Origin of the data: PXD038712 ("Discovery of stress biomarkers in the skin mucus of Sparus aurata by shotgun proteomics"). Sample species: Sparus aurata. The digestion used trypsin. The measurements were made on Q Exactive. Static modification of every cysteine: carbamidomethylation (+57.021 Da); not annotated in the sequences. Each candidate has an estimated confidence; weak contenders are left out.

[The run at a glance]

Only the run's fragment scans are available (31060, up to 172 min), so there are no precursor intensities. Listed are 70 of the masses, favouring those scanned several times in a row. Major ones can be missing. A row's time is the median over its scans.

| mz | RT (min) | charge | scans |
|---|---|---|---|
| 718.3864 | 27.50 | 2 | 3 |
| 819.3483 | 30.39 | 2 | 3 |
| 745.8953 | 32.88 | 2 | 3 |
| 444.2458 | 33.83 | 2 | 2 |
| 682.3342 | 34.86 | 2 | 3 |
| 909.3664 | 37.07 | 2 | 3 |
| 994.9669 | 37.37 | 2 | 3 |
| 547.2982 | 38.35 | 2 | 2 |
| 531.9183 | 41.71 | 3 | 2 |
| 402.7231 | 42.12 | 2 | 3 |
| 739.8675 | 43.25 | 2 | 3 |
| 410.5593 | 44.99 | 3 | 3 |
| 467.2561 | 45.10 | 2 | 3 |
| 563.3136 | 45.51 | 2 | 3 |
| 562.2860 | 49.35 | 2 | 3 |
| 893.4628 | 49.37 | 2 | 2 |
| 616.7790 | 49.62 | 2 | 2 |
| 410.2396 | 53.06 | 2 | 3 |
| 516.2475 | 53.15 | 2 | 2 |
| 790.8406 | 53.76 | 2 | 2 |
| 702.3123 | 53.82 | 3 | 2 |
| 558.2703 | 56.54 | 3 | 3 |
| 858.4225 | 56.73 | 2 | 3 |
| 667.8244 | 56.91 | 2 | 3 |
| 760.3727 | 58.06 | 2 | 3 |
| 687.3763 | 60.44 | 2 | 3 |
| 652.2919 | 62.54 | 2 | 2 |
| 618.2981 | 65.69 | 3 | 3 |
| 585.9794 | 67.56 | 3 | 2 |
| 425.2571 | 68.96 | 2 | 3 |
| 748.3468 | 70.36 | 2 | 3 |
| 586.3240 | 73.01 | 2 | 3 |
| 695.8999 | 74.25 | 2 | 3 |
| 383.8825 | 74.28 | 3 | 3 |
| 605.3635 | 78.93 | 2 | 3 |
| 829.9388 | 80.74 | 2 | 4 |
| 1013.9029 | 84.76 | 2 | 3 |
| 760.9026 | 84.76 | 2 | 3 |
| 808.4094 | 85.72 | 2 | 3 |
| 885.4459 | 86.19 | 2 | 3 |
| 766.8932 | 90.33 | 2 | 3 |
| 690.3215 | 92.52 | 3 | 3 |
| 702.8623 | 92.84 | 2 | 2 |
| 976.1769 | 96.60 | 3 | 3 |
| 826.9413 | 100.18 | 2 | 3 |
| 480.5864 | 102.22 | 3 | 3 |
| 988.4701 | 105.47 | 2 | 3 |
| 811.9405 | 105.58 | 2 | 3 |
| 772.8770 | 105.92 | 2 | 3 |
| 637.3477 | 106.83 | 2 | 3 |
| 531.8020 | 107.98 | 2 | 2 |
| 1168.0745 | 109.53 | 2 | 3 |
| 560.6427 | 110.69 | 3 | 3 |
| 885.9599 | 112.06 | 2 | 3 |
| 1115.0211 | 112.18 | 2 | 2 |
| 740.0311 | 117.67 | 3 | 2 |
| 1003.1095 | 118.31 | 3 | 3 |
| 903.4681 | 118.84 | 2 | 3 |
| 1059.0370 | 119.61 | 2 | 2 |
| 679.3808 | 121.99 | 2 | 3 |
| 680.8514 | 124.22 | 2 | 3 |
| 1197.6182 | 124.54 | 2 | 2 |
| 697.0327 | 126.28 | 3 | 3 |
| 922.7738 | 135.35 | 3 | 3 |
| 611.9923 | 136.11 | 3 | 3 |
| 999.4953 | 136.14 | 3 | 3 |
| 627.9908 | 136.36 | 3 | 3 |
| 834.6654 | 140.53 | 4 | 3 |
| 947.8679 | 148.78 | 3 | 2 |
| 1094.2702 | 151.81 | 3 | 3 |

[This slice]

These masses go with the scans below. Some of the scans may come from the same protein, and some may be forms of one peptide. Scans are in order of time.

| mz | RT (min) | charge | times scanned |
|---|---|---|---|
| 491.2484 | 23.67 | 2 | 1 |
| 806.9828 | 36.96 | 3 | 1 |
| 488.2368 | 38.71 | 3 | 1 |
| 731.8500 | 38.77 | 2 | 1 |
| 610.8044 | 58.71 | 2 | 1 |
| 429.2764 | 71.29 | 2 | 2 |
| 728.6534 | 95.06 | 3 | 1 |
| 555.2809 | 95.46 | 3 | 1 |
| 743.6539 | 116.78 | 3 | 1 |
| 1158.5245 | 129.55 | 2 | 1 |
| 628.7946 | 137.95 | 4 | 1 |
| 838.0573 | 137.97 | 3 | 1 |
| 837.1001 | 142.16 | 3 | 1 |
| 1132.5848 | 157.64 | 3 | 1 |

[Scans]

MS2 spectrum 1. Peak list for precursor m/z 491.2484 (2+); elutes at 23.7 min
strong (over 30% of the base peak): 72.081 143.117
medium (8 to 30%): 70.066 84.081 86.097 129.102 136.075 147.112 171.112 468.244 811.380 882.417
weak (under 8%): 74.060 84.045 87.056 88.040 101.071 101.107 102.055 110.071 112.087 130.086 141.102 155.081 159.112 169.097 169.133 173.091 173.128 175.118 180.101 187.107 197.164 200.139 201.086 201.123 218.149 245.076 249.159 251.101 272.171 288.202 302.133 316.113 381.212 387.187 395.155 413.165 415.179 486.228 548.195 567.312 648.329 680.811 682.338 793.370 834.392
Top candidate: VAEDVSYAK, very strong, 99%
Fragment matches: 72.081 is imm V, 143.117 is a2, 171.112 is b2, 129.102 is y1-H2O, 811.380 is y7, 84.081 is imm K-NH3, 882.417 is y8, 147.112 is y1, 468.244 is y4, 136.075 is imm Y, 218.149 is y2, 682.338 is y6, 102.055 is imm E, 567.312 is y5, 130.086 is y1-NH3, 381.212 is y3, 84.045 is imm E-H2O, 201.086 is int. AE, 173.091 is int. AE-CO, 316.113 is int. AED, 793.370 is y7-H2O, 245.076 is int. ED, 201.123 is y2-NH3, 187.107 is int. VS, 200.139 is y2-H2O, 88.040 is imm D, 415.179 is b4, 101.107 is imm K, 251.101 is int. SY, 159.112 is int. VS-CO, 169.097 is int. VS-H2O, 387.187 is a4, 302.133 is int. DVS

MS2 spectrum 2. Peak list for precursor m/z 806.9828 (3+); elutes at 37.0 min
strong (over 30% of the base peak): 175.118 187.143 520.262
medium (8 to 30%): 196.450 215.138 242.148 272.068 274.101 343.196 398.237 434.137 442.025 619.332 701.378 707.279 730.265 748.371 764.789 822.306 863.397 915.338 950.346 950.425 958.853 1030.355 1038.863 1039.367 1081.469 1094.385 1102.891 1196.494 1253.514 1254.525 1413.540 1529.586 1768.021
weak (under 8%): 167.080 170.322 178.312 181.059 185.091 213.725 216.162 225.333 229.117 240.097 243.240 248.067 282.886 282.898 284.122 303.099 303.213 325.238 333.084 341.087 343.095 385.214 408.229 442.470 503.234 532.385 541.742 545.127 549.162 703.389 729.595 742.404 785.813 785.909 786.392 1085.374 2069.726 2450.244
Top candidate: TLQCSGEDDCGDMSDEVGCKR, very strong, 99%
Fragment matches: 187.143 is a2, 520.262 is y4, 175.118 is y1, 1039.367 is y18(2+) 13C, 950.425 is y8, 215.138 is b2, 1081.469 is y9, 619.332 is y5, 958.853 is y17(2+), 1094.385 is y19-NH3(2+), 1038.863 is y18(2+), 863.397 is y7, 707.279 is y12(2+), 748.371 is y6, 915.338 is y16(2+), 1413.540 is y12, 822.306 is y14(2+), 764.789 is y13(2+), 1196.494 is y10, 1254.525 is y11 13C, 343.196 is b3, 1030.355 is y18-NH3(2+), 1253.514 is y11, 274.101 is int. SGE, 242.148 is int. LQ, 1102.891 is y19(2+), 950.346 is y17-NH3(2+), 503.234 is b4, 303.213 is y2, 229.117 is int. EV, 333.084 is int. DCG, 248.067 is int. CS

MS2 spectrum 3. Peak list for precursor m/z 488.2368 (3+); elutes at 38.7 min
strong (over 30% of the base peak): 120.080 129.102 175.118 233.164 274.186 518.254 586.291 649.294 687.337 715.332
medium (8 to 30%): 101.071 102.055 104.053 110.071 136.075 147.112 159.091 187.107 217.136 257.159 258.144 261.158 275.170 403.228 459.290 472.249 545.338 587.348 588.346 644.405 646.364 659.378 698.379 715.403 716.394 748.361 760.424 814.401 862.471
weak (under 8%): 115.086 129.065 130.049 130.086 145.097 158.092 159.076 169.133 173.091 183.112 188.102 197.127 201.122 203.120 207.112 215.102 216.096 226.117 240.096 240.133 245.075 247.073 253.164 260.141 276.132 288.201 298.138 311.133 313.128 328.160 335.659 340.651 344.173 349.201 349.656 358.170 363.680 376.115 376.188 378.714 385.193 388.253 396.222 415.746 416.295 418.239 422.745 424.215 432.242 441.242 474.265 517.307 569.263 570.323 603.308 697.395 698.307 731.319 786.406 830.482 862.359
Top candidate: IRSDNEVMDEVR, very strong, 99%
Fragment matches: 649.294 is y5, 715.332 is b6, 518.254 is y4, 586.291 is b5, 175.118 is y1, 687.337 is a6, 274.186 is y2, 403.228 is y3, 102.055 is imm E, 104.053 is imm M, 748.361 is y6, 472.249 is b4, 814.401 is b7, 257.159 is y2-NH3, 158.092 is y1-NH3, 376.115 is int. MDE, 253.164 is b2-NH3, 786.406 is a7, 247.073 is int. MD, 358.170 is b6(2+), 245.075 is int. DE, 698.307 is b6-NH3, 569.263 is b5-NH3, 349.656 is b6-NH3(2+)
Probably mixed in: LFQQAIQK/2 at m/z 488.28, with 147.112 is y1, 261.158 is b2, 275.170 is y2, 388.253 is y3, 459.290 is y4, 587.348 is y5, 715.403 is y6, 862.471 is y7

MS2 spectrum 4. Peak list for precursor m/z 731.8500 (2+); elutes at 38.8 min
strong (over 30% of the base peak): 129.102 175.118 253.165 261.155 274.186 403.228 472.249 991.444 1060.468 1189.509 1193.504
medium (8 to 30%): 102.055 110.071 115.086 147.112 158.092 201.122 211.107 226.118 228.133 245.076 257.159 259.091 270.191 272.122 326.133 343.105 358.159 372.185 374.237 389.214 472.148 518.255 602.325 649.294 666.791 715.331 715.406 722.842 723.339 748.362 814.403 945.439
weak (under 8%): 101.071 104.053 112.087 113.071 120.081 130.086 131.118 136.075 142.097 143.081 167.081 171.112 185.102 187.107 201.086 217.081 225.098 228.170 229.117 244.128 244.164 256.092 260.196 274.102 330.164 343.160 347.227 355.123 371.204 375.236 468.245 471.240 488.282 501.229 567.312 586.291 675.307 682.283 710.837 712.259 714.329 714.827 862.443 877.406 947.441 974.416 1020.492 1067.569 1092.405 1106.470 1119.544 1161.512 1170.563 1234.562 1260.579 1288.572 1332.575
The same neutral mass as scan 3, at another charge and at about the same time. Shared peaks include that scan's b6, b7, y1, y2, y3, y4, y5 and y6.
Top candidate: IRSDNEVMDEVR, very strong, 99%
Fragment matches: 274.186 is y2, 1060.468 is b9, 175.118 is y1, 403.228 is y3, 1189.509 is b10, 472.249 is b4, 991.444 is y8, 253.165 is b2-NH3, 1193.504 is y10, 201.122 is int. EV-CO, 723.339 is prec-NH3(2+), 245.076 is int. DE, 748.362 is y6, 715.331 is b6, 102.055 is imm E, 814.403 is b7, 257.159 is y2-NH3, 722.842 is prec-H2O(2+), 211.107 is int. EV-H2O, 158.092 is y1-NH3, 649.294 is y5, 270.191 is b2, 666.791 is y11-NH3(2+), 945.439 is b8, 518.255 is y4, 112.087 is imm R-NH3, 1161.512 is a10, 1288.572 is b11, 877.406 is y7, 217.081 is int. DE-CO, 229.117 is int. EV, 1260.579 is a11, 586.291 is b5, 675.307 is y11(2+), 104.053 is imm M, 343.160 is int. NEV, 1332.575 is y11-NH3, 1106.470 is y9, 501.229 is y4-NH3, 974.416 is y8-NH3

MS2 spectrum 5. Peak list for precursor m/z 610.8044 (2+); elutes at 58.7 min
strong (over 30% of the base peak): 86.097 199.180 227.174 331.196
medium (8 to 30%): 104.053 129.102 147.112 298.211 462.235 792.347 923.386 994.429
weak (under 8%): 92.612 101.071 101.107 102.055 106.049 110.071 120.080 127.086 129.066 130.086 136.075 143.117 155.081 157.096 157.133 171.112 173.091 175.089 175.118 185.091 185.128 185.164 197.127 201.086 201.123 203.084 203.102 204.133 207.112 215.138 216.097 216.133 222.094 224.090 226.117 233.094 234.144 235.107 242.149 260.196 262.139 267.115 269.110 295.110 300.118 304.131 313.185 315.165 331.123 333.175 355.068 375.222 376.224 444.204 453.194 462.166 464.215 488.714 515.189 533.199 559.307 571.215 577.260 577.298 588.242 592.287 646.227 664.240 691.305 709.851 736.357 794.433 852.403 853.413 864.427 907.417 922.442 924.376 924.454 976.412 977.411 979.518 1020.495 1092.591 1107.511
Top candidate: ILAMTNDMPSK, very strong, 99%
Fragment matches: 86.097 is imm L/I, 199.180 is a2, 331.196 is y3, 227.174 is b2, 994.429 is y9, 129.102 is y1-H2O, 792.347 is y7, 298.211 is b3, 923.386 is y8, 147.112 is y1, 104.053 is imm M, 462.235 is y4, 1107.511 is y10, 331.123 is int. TND, 185.128 is int. LA, 691.305 is y6, 157.133 is int. LA-CO, 130.086 is y1-NH3, 234.144 is y2, 313.185 is y3-H2O, 175.089 is int. AM-CO, 462.166 is int. MTND, 577.260 is y5, 185.091 is int. PS, 216.097 is int. TN, 977.411 is y9-NH3, 203.084 is int. AM, 976.412 is y9-H2O, 304.131 is int. AMT, 233.094 is int. MT, 157.096 is int. PS-CO, 216.133 is y2-H2O, 453.194 is y8-H2O(2+), 101.107 is imm K, 488.714 is y9-H2O(2+)

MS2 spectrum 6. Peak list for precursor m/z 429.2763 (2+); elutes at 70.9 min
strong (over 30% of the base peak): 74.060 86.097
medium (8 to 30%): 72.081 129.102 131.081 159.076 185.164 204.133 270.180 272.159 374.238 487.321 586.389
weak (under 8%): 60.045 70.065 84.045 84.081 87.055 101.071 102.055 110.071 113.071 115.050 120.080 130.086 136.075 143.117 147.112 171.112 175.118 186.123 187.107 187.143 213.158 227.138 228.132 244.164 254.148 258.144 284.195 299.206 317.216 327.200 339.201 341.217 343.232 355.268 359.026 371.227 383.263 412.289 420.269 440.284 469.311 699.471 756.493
Top candidate: ATVVLNIK, moderate, 70%
Fragment matches: 86.097 is imm L/I, 74.060 is imm T, 487.321 is y4, 374.238 is y3, 272.159 is b3, 586.389 is y5, 185.164 is int. VL-CO, 72.081 is imm V, 129.102 is y1-H2O, 213.158 is int. VL, 147.112 is y1, 84.081 is imm K-NH3, 130.086 is y1-NH3, 254.148 is b3-H2O, 371.227 is b4, 343.232 is y6(2+), 327.200 is int. VLN, 244.164 is y4(2+), 440.284 is int. VLNI, 341.217 is int. LNI, 469.311 is y4-H2O, 228.132 is int. LN, 420.269 is prec-H2O(2+), 87.055 is imm N

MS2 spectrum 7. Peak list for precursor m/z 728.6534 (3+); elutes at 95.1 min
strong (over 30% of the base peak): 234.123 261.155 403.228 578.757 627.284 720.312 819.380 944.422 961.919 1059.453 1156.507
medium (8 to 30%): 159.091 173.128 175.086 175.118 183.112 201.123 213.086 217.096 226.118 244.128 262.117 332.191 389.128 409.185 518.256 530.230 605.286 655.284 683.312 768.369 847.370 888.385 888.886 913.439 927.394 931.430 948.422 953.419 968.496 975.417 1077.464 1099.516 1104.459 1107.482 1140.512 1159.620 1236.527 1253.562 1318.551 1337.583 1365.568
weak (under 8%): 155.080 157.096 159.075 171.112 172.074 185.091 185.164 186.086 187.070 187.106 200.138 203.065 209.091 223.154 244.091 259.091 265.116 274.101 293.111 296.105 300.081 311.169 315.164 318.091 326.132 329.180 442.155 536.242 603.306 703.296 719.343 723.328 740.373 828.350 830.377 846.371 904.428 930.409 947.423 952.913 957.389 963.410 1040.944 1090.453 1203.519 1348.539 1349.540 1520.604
Top candidate: NFFTRYDYEEVDSDAANK, very strong, 99%
Fragment matches: 234.123 is a2, 720.312 is y7, 961.919 is y16(2+), 261.155 is y2, 819.380 is y8, 403.228 is y4, 1059.453 is y10-H2O, 944.422 is b7, 605.286 is y6, 948.422 is y9, 1365.568 is b10, 332.191 is y3, 262.117 is b2, 1236.527 is b9, 888.886 is y15(2+) 13C, 1107.482 is b8, 530.230 is y10-H2O(2+), 888.385 is y15(2+), 244.128 is y2-NH3, 409.185 is b3, 518.256 is y5, 927.394 is b7-NH3, 389.128 is int. DSDA, 953.419 is y16-H2O(2+) 13C, 1077.464 is y10, 318.091 is int. DSD, 265.116 is int. YE-CO, 930.409 is y9-H2O, 1349.540 is b10-NH3 13C, 952.913 is y16-H2O(2+), 259.091 is int. EE, 536.242 is int. TRYD, 293.111 is int. YE, 274.101 is int. SDA, 1348.539 is b10-NH3, 300.081 is int. DSD-H2O, 187.070 is int. DA, 315.164 is y3-NH3, 159.075 is int. DA-CO, 203.065 is int. DS, 1090.453 is b8-NH3, 186.086 is int. AN
Probably mixed in: HTDLMGLYPPPDEDEAVER/3 at m/z 728.66, with 175.118 is y1, 603.306 is y5, 655.284 is b6, 768.369 is b7, 847.370 is y7, 931.430 is b8, 1156.507 is y10, 1253.562 is y11

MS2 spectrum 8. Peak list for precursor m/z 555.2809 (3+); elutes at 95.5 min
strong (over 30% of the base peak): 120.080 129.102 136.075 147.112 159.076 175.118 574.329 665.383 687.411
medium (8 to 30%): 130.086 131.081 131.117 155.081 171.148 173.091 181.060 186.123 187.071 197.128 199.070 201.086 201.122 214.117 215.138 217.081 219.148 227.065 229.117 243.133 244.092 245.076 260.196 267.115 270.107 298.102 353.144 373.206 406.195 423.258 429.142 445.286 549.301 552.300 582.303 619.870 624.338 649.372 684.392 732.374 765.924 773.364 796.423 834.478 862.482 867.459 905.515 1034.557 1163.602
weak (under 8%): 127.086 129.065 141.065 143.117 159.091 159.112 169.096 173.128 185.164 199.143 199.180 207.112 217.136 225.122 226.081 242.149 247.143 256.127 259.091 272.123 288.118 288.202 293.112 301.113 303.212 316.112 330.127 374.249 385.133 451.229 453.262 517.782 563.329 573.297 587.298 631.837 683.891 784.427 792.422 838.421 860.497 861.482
Top candidate: TGENVEEAFLEAAKR, very strong, 99%
Fragment matches: 120.080 is imm F, 175.118 is y1, 687.411 is y6, 574.329 is y5, 159.076 is b2, 834.478 is y7, 445.286 is y4, 905.515 is y8, 1163.602 is y10, 131.081 is a2, 1034.557 is y9, 582.303 is y10(2+), 270.107 is b3-H2O, 374.249 is y3, 288.118 is b3, 141.065 is b2-H2O, 517.782 is y9(2+), 301.113 is int. GEN, 303.212 is y2, 573.297 is y10-H2O(2+), 453.262 is y8(2+), 385.133 is b4-NH3, 330.127 is int. EEA, 272.123 is int. EAA, 631.837 is y11(2+)

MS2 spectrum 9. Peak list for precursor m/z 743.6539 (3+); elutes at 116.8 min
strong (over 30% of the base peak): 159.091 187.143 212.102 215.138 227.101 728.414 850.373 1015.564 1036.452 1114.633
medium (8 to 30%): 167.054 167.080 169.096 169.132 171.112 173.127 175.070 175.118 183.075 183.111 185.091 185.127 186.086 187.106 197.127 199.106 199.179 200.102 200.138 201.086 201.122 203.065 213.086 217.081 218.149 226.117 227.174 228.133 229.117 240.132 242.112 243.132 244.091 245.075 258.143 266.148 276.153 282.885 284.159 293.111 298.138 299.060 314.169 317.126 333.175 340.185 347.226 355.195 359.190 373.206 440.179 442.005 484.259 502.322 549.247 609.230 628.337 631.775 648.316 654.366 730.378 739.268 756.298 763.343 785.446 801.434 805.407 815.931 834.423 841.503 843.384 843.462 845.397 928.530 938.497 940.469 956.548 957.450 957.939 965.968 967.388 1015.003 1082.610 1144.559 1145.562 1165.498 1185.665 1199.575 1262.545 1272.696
Top candidate: MGQYEFPNPEWSDVSEDAK, very strong, 99%
Fragment matches: 159.091 is imm W, 1036.452 is y9, 850.373 is y8, 201.122 is y2-NH3, 218.149 is y2, 549.247 is y5, 200.138 is y2-H2O, 1262.545 is y11, 317.126 is b3, 631.775 is y11(2+), 756.298 is b6, 763.343 is y7, 333.175 is y3, 648.316 is y6, 609.230 is b5, 739.268 is b6-NH3, 967.388 is b8, 1165.498 is y10, 440.179 is int. YEF

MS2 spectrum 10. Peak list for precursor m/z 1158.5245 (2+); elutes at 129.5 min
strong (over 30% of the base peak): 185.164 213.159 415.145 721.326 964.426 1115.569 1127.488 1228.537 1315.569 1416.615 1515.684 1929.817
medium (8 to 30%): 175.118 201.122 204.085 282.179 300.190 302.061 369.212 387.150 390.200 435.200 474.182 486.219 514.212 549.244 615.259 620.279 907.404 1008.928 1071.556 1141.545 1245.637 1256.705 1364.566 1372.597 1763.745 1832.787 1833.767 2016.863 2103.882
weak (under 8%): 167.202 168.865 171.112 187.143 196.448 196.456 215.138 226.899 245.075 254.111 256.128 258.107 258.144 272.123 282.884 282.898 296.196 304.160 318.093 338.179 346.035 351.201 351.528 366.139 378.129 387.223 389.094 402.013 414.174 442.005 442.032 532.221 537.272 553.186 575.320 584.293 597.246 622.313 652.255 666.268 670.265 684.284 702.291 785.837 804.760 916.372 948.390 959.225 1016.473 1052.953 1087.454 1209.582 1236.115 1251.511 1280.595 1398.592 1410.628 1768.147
Top candidate: unidentified

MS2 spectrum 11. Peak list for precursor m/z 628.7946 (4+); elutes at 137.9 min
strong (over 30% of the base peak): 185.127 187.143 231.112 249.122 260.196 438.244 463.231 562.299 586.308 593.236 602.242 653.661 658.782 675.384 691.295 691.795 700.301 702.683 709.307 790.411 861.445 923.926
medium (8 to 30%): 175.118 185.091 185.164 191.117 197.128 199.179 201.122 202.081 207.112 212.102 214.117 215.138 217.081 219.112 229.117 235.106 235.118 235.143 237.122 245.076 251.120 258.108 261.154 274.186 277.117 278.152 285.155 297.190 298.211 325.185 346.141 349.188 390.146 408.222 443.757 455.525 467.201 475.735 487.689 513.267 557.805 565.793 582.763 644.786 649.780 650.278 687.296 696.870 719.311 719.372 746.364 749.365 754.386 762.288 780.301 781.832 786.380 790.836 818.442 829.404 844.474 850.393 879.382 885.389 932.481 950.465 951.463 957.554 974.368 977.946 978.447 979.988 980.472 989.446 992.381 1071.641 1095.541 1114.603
Top candidate: EDFGGHHPDPNLTYAADLVNAMK, very strong, 99%
Fragment matches: 700.301 is b13-H2O(2+), 602.242 is b11(2+), 790.411 is y7, 562.299 is y5, 861.445 is y8, 593.236 is b11-H2O(2+), 463.231 is y4, 658.782 is b12(2+), 709.307 is b13(2+), 675.384 is y6, 992.381 is b9, 932.481 is y9, 781.832 is b14-H2O(2+), 974.368 is b9-H2O, 278.152 is y2, 285.155 is int. VNA, 780.301 is b7, 245.076 is b2, 325.185 is int. PNL, 790.836 is b14(2+), 487.689 is b9-H2O(2+), 650.278 is b12-H2O(2+) 13C, 649.780 is b12-H2O(2+), 349.188 is y3, 258.108 is int. AAD, 1095.541 is y10, 762.288 is b7-H2O, 217.081 is a2

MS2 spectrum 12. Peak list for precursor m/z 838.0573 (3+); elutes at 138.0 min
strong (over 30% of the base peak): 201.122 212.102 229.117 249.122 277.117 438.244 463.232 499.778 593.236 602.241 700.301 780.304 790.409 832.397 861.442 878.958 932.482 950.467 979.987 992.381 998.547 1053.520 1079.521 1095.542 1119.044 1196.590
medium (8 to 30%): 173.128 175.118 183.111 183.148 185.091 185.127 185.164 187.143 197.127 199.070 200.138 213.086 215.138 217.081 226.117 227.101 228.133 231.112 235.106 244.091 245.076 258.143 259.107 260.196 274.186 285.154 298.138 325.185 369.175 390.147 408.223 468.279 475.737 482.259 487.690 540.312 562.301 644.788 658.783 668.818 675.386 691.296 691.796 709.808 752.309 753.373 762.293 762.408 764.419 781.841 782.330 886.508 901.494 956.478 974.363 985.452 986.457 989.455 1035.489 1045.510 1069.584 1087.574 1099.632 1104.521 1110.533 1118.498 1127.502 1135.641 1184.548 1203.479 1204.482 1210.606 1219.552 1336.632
Same neutral mass as scan 11, at another charge and at about the same time. The peaks in common include scan 11's b12(2+), y4, y5, y6, y7, y8, y9 and y10.
Top candidate: EDFGGHHPDPNLTYAADLVNAMK, very strong, 99%
Fragment matches: 932.482 is y9, 1095.542 is y10, 861.442 is y8, 700.301 is b13-H2O(2+), 602.241 is b11(2+), 1196.590 is y11, 593.236 is b11-H2O(2+), 463.232 is y4, 790.409 is y7, 992.381 is b9, 780.304 is b7, 245.076 is b2, 325.185 is int. PNL, 487.690 is b9-H2O(2+), 974.363 is b9-H2O, 675.386 is y6, 658.783 is b12(2+), 562.301 is y5, 762.293 is b7-H2O, 1204.482 is b11 13C, 285.154 is int. VNA, 1203.479 is b11, 217.081 is a2, 752.309 is a7, 782.330 is b14-NH3(2+), 781.841 is b14-H2O(2+)

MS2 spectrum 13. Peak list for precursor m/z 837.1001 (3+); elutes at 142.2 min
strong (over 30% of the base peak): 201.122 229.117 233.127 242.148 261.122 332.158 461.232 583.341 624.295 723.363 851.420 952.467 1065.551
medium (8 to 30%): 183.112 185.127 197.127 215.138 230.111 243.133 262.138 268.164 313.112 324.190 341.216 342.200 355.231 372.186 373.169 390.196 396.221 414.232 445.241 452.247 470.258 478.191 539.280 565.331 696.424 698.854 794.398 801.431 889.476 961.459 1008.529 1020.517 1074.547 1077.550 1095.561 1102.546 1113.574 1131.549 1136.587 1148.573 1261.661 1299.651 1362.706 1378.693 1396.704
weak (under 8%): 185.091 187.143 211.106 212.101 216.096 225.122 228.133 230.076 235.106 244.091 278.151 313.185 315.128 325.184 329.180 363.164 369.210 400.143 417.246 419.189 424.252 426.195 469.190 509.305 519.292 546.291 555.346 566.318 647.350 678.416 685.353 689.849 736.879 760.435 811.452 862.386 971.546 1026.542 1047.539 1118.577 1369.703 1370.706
Top candidate: EVLQLIDNTSPYALTGAVYAQDK, very strong, 99%
Fragment matches: 851.420 is y8, 952.467 is y9, 624.295 is y5, 233.127 is int. PY-CO, 461.232 is y4, 332.158 is int. PYA, 242.148 is int. LQ, 1065.551 is y10, 583.341 is b5, 723.363 is y6, 229.117 is b2, 261.122 is int. PY, 201.122 is a2, 1136.587 is y11, 1396.704 is y13, 470.258 is b4, 794.398 is y7, 696.424 is b6, 452.247 is b4-H2O, 390.196 is y3, 1095.561 is b10-H2O, 1020.517 is y19(2+), 262.138 is y2, 565.331 is b5-H2O, 373.169 is y3-NH3, 324.190 is b3-H2O, 342.200 is b3, 355.231 is int. LQL, 372.186 is y3-H2O, 215.138 is int. LT, 230.111 is int. TGA, 341.216 is int. VLQ, 1113.574 is b10, 185.127 is int. AL, 698.854 is y13(2+), 1299.651 is y12, 445.241 is int. PYAL, 197.127 is int. LT-H2O, 1378.693 is y13-H2O, 478.191 is int. YAQD, 1008.529 is b9-H2O, 212.101 is int. TGA-H2O, 228.133 is int. GAV, 235.106 is int. YA, 1026.542 is b9, 211.106 is b2-H2O, 678.416 is b6-H2O, 187.143 is int. LT-CO, 363.164 is int. YAQ, 1047.539 is y10-H2O, 811.452 is b7, 1118.577 is y11-H2O, 555.346 is a5, 216.096 is int. NT, 244.091 is int. QD, 329.180 is int. TGAV, 689.849 is y13-H2O(2+), 566.318 is b5-NH3, 185.091 is int. SP, 546.291 is int. PYALT, 230.076 is int. DN, 315.128 is int. AQD, 419.189 is int. SPYA

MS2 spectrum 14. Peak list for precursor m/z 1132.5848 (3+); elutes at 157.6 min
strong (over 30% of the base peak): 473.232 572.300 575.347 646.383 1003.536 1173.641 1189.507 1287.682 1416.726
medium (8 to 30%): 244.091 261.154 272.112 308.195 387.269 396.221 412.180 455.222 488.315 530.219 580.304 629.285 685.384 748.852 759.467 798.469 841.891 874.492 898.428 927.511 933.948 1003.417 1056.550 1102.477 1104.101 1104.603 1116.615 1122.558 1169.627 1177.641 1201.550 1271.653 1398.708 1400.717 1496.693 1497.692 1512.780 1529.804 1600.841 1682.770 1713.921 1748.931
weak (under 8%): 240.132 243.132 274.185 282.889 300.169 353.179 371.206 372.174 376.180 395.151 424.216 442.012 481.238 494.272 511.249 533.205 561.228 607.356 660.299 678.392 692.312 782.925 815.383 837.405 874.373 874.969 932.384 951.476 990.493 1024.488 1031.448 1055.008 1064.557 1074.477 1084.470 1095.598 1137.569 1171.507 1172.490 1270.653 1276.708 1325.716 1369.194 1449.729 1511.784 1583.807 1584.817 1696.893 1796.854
Top candidate: GADMSVVNDKGDPPLWLALENGLEDIASTLVR, strong, 90%
Fragment matches: 1287.682 is y12, 1189.507 is b12, 1173.641 is y11, 1003.536 is y9, 1416.726 is y13, 646.383 is y6, 575.347 is y5, 1600.841 is y15, 874.492 is y8, 1529.804 is y14, 759.467 is y7, 933.948 is b18(2+), 1497.692 is b15 13C, 841.891 is b16(2+), 1496.693 is b15, 1104.603 is y20(2+) 13C, 1116.615 is y10, 244.091 is b3, 488.315 is y4, 898.428 is b17(2+), 1398.708 is y13-H2O, 308.195 is int. PPL, 748.852 is b15(2+), 1713.921 is y16, 387.269 is y3, 1104.101 is y20(2+), 1512.780 is y14-NH3, 1682.770 is b16, 1271.653 is y12-NH3 13C, 243.132 is int. LE, 1584.817 is y15-NH3 13C, 1270.653 is y12-NH3, 990.493 is b19(2+), 274.185 is y2, 678.392 is int. PPLWLA, 300.169 is int. LW, 1583.807 is y15-NH3, 494.272 is int. PPLW, 1172.490 is b12-NH3, 561.228 is b6, 607.356 is int. PPLWL, 371.206 is int. WLA, 1055.008 is b20(2+), 692.312 is b14(2+), 1171.507 is b12-H2O, 660.299 is b7, 1696.893 is y16-NH3, 1511.784 is y14-H2O, 1074.477 is b11

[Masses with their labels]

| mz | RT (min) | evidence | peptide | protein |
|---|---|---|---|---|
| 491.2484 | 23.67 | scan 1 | VAEDVSYAK | Uncharacterized LOC115591284 (A0A671UTC1) |
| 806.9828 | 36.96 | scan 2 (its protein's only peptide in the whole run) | TLQCSGEDDCGDMSDEVGCKR | C8B (rests on one peptide) |
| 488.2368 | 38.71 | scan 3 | IRSDNEVMDEVR | Uncharacterized LOC115591284 (A0A671UTC1) |
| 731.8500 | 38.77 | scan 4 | IRSDNEVMDEVR | Uncharacterized LOC115591284 (A0A671UTC1) |
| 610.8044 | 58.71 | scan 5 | ILAMTNDMPSK | Uncharacterized LOC115591284 (A0A671UTC1) |
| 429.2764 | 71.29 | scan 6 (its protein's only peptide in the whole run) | ATVVLNIK (uncertain) | PCDH7, if the peptide is right (rests on one peptide) |
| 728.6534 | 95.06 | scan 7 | NFFTRYDYEEVDSDAANK | efcab7 |
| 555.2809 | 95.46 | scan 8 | TGENVEEAFLEAAKR | a variant or close relative of RAB14 |
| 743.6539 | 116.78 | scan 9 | MGQYEFPNPEWSDVSEDAK | MAPKAPK2 |
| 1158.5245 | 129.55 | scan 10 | not assigned | - |
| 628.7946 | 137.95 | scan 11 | EDFGGHHPDPNLTYAADLVNAMK | efcab7 |
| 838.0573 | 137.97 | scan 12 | EDFGGHHPDPNLTYAADLVNAMK | efcab7 |
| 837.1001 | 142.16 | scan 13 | EVLQLIDNTSPYALTGAVYAQDK | ALDH4A1 |
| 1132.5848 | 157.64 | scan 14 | GADMSVVNDKGDPPLWLALENGLEDIASTLVR | ANKFY1 |

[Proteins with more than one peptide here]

- Scans 1, 3, 4 and 5: 3 peptides of Uncharacterized LOC115591284 (LOC115591284, A0A671UTC1). These scans cover residues 62-73, 541-549 and 588-598 of its 2029 residues.
- Scans 7, 11 and 12: 2 peptides of Phosphoglucomutase 1 (efcab7, A0A671W698). These scans cover residues 314-336 and 482-499 of its 621 residues.